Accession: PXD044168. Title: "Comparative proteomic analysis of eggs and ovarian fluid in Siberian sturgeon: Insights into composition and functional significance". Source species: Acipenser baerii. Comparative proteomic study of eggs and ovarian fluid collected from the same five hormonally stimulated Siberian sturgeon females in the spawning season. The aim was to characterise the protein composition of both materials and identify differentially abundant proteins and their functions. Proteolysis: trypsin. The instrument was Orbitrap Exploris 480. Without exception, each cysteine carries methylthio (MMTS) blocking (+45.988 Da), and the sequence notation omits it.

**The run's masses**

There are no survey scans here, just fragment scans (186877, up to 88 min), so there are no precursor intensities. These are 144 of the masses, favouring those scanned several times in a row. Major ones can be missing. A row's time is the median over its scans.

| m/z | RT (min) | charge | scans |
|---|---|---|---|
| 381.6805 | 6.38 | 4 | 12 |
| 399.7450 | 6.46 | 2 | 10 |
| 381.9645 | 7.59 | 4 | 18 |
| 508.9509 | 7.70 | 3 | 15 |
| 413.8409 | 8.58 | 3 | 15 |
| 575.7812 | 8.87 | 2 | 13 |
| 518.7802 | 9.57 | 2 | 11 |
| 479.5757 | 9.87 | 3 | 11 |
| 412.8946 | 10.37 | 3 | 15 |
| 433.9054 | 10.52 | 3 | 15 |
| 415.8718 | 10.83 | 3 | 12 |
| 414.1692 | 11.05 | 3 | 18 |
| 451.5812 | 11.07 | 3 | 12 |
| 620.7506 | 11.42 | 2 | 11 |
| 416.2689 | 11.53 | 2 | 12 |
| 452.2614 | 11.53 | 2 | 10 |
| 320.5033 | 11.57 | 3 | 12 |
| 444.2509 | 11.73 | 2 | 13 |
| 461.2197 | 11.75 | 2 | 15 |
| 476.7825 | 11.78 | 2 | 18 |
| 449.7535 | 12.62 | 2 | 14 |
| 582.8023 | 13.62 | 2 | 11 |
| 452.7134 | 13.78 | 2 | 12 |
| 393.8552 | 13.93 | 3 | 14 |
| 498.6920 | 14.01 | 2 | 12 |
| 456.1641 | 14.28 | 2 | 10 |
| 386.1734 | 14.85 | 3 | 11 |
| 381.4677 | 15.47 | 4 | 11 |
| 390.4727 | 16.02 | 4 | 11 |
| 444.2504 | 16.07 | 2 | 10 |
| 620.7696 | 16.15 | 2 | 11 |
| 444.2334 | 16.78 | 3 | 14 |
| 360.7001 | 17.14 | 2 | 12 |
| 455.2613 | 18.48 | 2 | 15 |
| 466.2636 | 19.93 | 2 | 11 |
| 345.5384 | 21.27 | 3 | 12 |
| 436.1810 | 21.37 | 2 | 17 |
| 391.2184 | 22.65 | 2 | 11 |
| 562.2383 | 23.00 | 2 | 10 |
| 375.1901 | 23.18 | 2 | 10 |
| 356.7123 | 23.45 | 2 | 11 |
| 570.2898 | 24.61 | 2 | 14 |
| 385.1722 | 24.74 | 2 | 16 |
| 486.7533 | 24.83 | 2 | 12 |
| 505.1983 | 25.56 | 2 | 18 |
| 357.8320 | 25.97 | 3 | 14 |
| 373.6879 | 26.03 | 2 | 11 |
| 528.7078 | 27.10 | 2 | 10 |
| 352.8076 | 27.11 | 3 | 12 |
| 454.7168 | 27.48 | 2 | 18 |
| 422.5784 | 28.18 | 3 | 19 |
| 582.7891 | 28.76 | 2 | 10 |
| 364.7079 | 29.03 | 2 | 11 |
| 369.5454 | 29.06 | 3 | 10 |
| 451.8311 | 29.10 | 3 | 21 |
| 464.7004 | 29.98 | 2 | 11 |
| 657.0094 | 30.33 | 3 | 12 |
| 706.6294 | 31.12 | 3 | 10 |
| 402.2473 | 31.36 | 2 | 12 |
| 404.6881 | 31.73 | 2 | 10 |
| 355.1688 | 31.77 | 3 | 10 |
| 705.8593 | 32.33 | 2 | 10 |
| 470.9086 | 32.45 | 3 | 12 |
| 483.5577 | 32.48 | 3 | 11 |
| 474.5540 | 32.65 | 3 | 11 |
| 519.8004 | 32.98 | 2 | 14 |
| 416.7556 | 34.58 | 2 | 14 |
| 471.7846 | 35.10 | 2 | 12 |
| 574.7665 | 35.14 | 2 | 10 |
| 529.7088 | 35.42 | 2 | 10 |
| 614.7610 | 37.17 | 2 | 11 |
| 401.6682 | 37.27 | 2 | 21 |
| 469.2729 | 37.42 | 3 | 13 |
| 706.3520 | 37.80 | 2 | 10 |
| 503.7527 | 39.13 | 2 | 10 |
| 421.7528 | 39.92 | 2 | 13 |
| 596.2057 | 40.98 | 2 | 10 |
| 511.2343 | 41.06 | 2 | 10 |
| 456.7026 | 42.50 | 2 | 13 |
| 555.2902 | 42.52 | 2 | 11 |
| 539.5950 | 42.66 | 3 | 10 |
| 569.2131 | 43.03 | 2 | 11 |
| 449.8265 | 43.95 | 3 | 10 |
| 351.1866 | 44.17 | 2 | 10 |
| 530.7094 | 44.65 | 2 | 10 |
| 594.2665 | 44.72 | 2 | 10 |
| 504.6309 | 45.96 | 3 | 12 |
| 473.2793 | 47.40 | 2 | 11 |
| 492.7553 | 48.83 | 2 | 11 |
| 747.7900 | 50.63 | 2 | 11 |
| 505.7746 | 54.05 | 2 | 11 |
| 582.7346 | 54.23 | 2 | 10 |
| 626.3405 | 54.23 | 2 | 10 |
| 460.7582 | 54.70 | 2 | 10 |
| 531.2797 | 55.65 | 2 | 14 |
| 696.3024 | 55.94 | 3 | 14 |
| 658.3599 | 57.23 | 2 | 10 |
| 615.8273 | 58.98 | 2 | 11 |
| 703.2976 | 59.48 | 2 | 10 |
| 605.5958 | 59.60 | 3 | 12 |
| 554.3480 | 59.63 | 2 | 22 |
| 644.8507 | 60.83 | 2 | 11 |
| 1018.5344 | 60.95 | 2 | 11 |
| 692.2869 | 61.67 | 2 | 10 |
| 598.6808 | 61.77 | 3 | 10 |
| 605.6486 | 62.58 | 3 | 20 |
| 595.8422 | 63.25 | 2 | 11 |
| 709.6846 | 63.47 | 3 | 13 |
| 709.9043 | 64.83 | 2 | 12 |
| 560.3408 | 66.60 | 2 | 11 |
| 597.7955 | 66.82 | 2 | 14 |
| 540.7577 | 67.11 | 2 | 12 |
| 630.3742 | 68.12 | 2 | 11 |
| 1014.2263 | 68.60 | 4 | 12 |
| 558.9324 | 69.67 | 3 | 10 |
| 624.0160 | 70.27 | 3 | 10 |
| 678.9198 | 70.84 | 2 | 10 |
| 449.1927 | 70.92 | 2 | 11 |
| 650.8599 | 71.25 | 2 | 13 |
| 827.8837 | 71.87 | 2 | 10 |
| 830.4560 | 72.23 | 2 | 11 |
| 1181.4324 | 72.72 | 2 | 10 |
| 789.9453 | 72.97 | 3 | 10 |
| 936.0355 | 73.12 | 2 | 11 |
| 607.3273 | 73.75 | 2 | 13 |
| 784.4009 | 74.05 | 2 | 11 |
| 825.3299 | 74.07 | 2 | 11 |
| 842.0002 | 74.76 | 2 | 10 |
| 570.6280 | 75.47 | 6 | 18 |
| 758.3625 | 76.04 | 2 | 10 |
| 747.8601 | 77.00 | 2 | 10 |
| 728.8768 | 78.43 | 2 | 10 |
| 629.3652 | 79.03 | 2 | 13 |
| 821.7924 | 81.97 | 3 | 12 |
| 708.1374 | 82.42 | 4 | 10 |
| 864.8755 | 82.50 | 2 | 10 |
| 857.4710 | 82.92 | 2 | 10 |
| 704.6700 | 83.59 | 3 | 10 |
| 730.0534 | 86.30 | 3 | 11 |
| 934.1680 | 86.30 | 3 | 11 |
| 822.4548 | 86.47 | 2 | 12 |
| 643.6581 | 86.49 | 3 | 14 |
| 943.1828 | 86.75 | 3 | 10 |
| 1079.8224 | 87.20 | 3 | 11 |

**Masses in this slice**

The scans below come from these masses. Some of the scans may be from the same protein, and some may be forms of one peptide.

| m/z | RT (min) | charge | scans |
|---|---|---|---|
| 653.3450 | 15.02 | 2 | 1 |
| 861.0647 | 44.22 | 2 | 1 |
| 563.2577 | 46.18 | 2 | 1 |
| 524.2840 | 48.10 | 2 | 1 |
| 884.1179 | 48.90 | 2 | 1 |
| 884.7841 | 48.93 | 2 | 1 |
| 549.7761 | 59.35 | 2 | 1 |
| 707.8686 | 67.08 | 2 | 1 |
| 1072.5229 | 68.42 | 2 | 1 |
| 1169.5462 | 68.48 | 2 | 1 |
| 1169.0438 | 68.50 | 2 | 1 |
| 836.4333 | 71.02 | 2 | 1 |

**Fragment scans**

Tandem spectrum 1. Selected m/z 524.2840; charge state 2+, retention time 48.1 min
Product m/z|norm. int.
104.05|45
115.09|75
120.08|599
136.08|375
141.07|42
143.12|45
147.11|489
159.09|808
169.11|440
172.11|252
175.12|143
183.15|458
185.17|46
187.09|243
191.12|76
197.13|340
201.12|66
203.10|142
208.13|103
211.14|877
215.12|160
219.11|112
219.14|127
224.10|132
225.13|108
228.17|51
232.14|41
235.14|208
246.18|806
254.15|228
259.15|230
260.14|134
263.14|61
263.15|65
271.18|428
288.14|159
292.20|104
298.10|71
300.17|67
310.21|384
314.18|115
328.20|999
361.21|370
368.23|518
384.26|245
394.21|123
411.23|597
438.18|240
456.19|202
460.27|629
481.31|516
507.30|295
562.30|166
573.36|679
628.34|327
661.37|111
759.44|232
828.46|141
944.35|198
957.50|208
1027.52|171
Best match: EGTWIVDVK via the M+1 peak
Assignment confidence: very high, 99%
Also possible: -
Source protein: Sterol carrier protein 2 (EOD39_13217, A0A662YP89, Acipenser ruthenus)
Explained peaks: 159.09 (W immonium), 246.18 (y2), 573.36 (y5), 460.27 (y4), 147.11 (y1), 361.21 (y3), 759.44 (y6), 456.19 (b4-H2O), 228.17 (y2-H2O)

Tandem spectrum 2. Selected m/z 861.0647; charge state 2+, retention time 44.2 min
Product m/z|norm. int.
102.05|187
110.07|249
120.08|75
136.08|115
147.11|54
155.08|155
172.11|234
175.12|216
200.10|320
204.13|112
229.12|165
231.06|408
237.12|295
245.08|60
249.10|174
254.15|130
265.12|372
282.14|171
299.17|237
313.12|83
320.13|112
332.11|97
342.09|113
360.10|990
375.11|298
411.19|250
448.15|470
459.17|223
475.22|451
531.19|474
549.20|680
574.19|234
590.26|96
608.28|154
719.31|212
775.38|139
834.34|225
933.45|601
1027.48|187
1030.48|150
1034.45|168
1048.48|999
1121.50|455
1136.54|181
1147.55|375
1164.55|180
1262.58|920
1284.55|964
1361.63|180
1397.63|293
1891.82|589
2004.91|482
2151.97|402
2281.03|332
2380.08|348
Best match: not identified

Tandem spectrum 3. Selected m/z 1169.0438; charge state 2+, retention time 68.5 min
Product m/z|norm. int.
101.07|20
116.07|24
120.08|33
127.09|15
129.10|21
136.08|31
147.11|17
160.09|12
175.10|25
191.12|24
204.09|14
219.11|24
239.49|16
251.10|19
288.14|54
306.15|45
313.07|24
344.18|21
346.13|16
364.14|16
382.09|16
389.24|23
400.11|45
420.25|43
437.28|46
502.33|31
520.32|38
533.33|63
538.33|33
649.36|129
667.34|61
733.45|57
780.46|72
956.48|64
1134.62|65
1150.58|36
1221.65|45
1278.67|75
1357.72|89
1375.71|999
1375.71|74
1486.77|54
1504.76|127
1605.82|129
Best match: FASYCLTEPGSGSDAASLLTTAK via the M+1 peak
Assignment confidence: very high, 99%
Also possible: -
Source protein: Isobutyryl-CoA dehydrogenase, mitochondrial (EOD39_17317, A0A444V3P8, Acipenser ruthenus)
Explained peaks: 1375.71 (y15), 1605.82 (y17), 1504.76 (y16), 1357.72 (y15-H2O), 1278.67 (y14), 1134.62 (y12), 533.33 (y5), 733.45 (y7), 288.14 (b3-H2O), 1486.77 (y16-H2O), 306.15 (b3), 1221.65 (y13), 420.25 (y4), 120.08 (F immonium), 136.08 (Y immonium), 219.11 (b2), 191.12 (a2), 313.07 (internal YC), 129.10 (y1-H2O), 344.18 (internal LTE), 251.10 (internal SY), 147.11 (y1), 364.14 (internal CLT), 346.13 (internal CLT-H2O)

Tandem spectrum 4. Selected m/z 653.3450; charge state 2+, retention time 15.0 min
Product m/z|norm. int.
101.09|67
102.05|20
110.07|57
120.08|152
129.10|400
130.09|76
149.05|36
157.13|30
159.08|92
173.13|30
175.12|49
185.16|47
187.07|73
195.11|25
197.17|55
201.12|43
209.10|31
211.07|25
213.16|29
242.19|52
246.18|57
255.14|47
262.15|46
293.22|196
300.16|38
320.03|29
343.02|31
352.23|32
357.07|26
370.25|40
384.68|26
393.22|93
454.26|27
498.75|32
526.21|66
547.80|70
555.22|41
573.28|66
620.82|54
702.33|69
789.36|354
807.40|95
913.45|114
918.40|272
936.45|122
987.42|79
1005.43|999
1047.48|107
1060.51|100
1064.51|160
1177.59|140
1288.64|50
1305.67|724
Best match: KLQEDGNQFVK
Assignment confidence: very high, 99%
Also possible: -
Source protein: Sterol carrier protein 2 (EOD39_13217, A0A662YP89, Acipenser ruthenus)
Explained peaks: 129.10 (y1-H2O), 1064.51 (y9), 120.08 (F immonium), 1177.59 (y10), 936.45 (y8), 913.45 (b8), 1047.48 (y9-NH3), 1060.51 (b9), 807.40 (y7), 130.09 (y1-NH3), 246.18 (y2), 242.19 (b2), 370.25 (b3), 352.23 (b3-H2O), 384.68 (b7-NH3++)

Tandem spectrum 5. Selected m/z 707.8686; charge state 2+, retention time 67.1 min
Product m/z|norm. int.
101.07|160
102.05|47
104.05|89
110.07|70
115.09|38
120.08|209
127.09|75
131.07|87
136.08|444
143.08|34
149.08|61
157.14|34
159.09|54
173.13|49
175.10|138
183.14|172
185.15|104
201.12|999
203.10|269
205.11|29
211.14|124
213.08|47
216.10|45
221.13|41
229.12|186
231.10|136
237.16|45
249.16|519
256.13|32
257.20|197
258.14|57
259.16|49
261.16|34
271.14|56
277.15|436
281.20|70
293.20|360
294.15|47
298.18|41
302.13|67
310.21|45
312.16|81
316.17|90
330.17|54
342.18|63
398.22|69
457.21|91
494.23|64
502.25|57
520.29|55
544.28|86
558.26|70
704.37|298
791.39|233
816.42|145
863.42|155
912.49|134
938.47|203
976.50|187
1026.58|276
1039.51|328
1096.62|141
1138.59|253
Best match: YLVTFSPLMDTK
Assignment confidence: very high, 99%
Also possible: -
Source protein: Eukaryotic translation initiation factor 3 subunit B (EIF3B, A0AAD8D468, Acipenser oxyrinchus)
Explained peaks: 249.16 (a2), 136.08 (Y immonium), 277.15 (b2), 1039.51 (y9), 704.37 (y6), 1138.59 (y10), 791.39 (y7), 120.08 (F immonium), 938.47 (y8), 457.21 (internal PLMD), 104.05 (M immonium), 558.26 (internal PLMDT), 494.23 (y4), 298.18 (internal SPL)

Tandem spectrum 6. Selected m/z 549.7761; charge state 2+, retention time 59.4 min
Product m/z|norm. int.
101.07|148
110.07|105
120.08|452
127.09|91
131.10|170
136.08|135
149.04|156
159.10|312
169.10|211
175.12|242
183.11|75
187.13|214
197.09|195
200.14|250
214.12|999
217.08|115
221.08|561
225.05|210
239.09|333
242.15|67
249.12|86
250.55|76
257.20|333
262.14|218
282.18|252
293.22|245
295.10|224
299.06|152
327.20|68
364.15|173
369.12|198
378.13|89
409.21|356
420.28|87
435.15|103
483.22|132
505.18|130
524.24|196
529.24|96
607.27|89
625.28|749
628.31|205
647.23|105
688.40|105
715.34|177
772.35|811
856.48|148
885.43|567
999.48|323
Best match: VNIFTDFDK
Assignment confidence: very high, 99%
Also possible: -
Source protein: Eukaryotic translation initiation factor 3 subunit B (EIF3B, A0AAD8D468, Acipenser oxyrinchus)
Explained peaks: 214.12 (b2), 772.35 (y6), 625.28 (y5), 885.43 (y7), 120.08 (F immonium), 409.21 (y3), 999.48 (y8), 262.14 (y2), 524.24 (y4), 197.09 (b2-NH3), 364.15 (internal FTD), 217.08 (internal TD), 607.27 (y5-H2O), 378.13 (internal DFD), 249.12 (internal FT), 327.20 (b3)

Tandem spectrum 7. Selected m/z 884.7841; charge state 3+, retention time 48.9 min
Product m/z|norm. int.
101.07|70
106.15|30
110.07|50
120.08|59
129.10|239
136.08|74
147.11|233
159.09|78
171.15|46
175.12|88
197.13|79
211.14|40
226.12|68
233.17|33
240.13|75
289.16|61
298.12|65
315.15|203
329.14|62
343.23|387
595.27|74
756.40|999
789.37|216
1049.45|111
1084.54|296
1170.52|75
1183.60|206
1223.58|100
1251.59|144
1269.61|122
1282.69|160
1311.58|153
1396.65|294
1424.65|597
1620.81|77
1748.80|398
Best match: EKPQEADGIDSVVVVDNVPQVGAER via the M+2 peak
Assignment confidence: high, 90%
Also possible: -
Source protein: Eukaryotic translation initiation factor 3 subunit B (EIF3B, A0AAD8D468, Acipenser oxyrinchus)
Explained peaks: 756.40 (y7), 1084.54 (y10), 1183.60 (y11), 1282.69 (y12), 1251.59 (b12-H2O), 1269.61 (b12), 175.12 (y1), 240.13 (b2-H2O), 1170.52 (b11), 595.27 (b5-NH3), 101.07 (Q immonium), 329.14 (internal QEA)

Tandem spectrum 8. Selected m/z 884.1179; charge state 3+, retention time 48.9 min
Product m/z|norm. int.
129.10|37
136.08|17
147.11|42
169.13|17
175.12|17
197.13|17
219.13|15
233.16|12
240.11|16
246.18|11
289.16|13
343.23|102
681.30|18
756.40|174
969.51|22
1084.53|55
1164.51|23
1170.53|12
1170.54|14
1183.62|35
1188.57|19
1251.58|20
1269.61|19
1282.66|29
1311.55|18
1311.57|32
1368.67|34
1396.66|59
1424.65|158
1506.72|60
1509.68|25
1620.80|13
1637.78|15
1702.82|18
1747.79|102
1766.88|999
Best match: EKPQEADGIDSVVVVDNVPQVGAER
Assignment confidence: high, 90%
Also possible: -
Source protein: Eukaryotic translation initiation factor 3 subunit B (EIF3B, A0AAD8D468, Acipenser oxyrinchus)
Explained peaks: 756.40 (y7), 1084.53 (y10), 1183.62 (y11), 1368.67 (b13), 1282.66 (y12), 969.51 (y9), 1251.58 (b12-H2O), 1269.61 (b12), 1188.57 (y23-NH3++), 175.12 (y1), 1170.53 (b11)

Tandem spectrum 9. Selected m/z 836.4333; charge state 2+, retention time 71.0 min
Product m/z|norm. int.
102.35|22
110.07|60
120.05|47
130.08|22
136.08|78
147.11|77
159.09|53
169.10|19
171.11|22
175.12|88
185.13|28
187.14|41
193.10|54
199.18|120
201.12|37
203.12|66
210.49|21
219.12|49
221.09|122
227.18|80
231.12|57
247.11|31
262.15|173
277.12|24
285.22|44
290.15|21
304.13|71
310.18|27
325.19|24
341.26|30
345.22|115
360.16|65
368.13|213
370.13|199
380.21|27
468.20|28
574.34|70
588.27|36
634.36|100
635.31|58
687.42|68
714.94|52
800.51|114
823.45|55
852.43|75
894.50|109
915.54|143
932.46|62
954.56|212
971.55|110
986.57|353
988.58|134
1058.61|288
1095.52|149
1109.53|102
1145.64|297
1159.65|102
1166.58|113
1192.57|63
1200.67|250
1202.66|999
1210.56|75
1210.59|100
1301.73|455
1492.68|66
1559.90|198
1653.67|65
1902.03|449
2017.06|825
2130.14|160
Best match: FSM[Oxidation]EGISTILQTGIR via the M+3 peak
Assignment confidence: very low, 25%
Also possible: -
Source protein: Isobutyryl-CoA dehydrogenase, mitochondrial (EOD39_17317, A0A444V3P8, Acipenser ruthenus), if the peptide is right
Explained peaks: 1095.52 (b10), 988.58 (y9), 345.22 (y3), 800.51 (y7), 971.55 (y9-NH3), 175.12 (y1), 574.34 (y5), 687.42 (y6)

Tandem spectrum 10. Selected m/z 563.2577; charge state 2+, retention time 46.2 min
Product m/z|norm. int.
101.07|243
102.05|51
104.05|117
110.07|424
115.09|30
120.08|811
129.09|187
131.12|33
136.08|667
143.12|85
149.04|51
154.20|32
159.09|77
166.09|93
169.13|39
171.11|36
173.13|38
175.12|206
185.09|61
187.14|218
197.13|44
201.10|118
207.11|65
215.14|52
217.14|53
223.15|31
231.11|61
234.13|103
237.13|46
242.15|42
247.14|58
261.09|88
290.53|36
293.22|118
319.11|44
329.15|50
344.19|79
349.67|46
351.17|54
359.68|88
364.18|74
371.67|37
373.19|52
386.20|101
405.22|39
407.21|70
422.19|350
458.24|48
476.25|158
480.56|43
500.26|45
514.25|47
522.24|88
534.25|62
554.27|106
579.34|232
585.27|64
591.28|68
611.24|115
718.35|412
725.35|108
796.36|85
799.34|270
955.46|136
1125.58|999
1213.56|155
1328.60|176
Best match: EMFPVDTMR
Assignment confidence: moderate, 65%
Also possible: -
Source protein: Isobutyryl-CoA dehydrogenase, mitochondrial (EOD39_17317, A0A444V3P8, Acipenser ruthenus), if the peptide is right
Explained peaks: 120.08 (F immonium), 718.35 (y6), 175.12 (y1), 104.05 (M immonium), 554.27 (precursor-H2O++), 522.24 (y4), 359.68 (y6++), 261.09 (b2), 407.21 (y3), 351.17 (y6-NH3++)

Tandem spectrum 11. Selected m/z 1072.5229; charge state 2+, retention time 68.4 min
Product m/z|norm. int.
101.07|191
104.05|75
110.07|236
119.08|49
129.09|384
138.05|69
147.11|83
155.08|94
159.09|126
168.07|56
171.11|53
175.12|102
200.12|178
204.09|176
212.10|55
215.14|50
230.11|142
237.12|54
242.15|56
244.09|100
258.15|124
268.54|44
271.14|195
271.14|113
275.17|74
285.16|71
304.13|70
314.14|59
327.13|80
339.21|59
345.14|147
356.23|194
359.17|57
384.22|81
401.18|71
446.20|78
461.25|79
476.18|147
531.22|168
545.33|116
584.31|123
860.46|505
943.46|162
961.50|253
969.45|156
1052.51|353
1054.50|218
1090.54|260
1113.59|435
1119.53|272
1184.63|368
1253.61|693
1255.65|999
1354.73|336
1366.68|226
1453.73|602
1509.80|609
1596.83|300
Best match: MTQDTLSIYETPSMGLLDK via the M+1 peak
Assignment confidence: very high, 99%
Also possible: -
Source protein: Eukaryotic translation initiation factor 3 subunit B (EIF3B, A0AAD8D468, Acipenser oxyrinchus)
Explained peaks: 1253.61 (y11), 1453.73 (y13), 860.46 (y8), 1090.54 (y10), 961.50 (y9), 1366.68 (y12), 101.07 (Q immonium), 476.18 (b4), 345.14 (internal TQD), 545.33 (y5), 147.11 (y1), 327.13 (internal TQD-H2O), 104.05 (M immonium)

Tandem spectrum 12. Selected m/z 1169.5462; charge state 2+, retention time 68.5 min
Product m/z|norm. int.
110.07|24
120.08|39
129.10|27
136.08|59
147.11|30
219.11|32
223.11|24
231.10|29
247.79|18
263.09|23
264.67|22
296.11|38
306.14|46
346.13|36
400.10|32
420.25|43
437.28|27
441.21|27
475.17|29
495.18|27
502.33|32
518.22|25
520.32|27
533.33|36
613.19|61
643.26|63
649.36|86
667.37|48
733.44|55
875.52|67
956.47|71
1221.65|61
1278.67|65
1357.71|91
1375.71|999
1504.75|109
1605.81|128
Best match: FASYCLTEPGSGSDAASLLTTAK via the M+2 peak
Assignment confidence: very high, 99%
Also possible: -
Source protein: Isobutyryl-CoA dehydrogenase, mitochondrial (EOD39_17317, A0A444V3P8, Acipenser ruthenus)
Explained peaks: 1375.71 (y15), 1605.81 (y17), 1504.75 (y16), 1357.71 (y15-H2O), 875.52 (y9), 1278.67 (y14), 1221.65 (y13), 136.08 (Y immonium), 733.44 (y7), 306.14 (b3), 420.25 (y4), 120.08 (F immonium), 533.33 (y5), 400.10 (internal SYC), 219.11 (b2), 147.11 (y1), 231.10 (internal TE), 129.10 (y1-H2O), 263.09 (internal CL)

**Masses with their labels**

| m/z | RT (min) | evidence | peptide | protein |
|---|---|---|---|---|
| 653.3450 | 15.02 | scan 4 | KLQEDGNQFVK | Sterol carrier protein 2 (A0A662YP89) |
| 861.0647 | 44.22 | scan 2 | unassigned | - |
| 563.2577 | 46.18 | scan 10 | EMFPVDTMR (uncertain) | Isobutyryl-CoA dehydrogenase, mitochondrial (A0A444V3P8), if the peptide is right |
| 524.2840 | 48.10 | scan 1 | EGTWIVDVK via the M+1 peak | Sterol carrier protein 2 (A0A662YP89) |
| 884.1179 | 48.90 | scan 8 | EKPQEADGIDSVVVVDNVPQVGAER | EIF3B |
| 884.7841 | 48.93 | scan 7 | EKPQEADGIDSVVVVDNVPQVGAER via the M+2 peak | EIF3B |
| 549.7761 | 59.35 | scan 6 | VNIFTDFDK | EIF3B |
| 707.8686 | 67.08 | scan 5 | YLVTFSPLMDTK | EIF3B |
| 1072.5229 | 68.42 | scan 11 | MTQDTLSIYETPSMGLLDK via the M+1 peak | EIF3B |
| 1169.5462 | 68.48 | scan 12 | FASYCLTEPGSGSDAASLLTTAK via the M+2 peak | Isobutyryl-CoA dehydrogenase, mitochondrial (A0A444V3P8) |
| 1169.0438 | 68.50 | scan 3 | FASYCLTEPGSGSDAASLLTTAK via the M+1 peak | Isobutyryl-CoA dehydrogenase, mitochondrial (A0A444V3P8) |
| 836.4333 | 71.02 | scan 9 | FSM[Oxidation]EGISTILQTGIR via the M+3 peak (only a guess) | Isobutyryl-CoA dehydrogenase, mitochondrial (A0A444V3P8), if the peptide is right |

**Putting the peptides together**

- Scans 1 and 4: 2 peptides of Sterol carrier protein 2 (EOD39_13217, A0A662YP89, Acipenser ruthenus). These scans cover residues 493-503 and 521-529 of its 704 residues.
- Scans 5, 6, 7, 8 and 11: 4 peptides of Eukaryotic translation initiation factor 3 subunit B (EIF3B, A0AAD8D468, Acipenser oxyrinchus). These scans cover residues 43-67, 131-139, 255-266 and 309-327 of its 682 residues.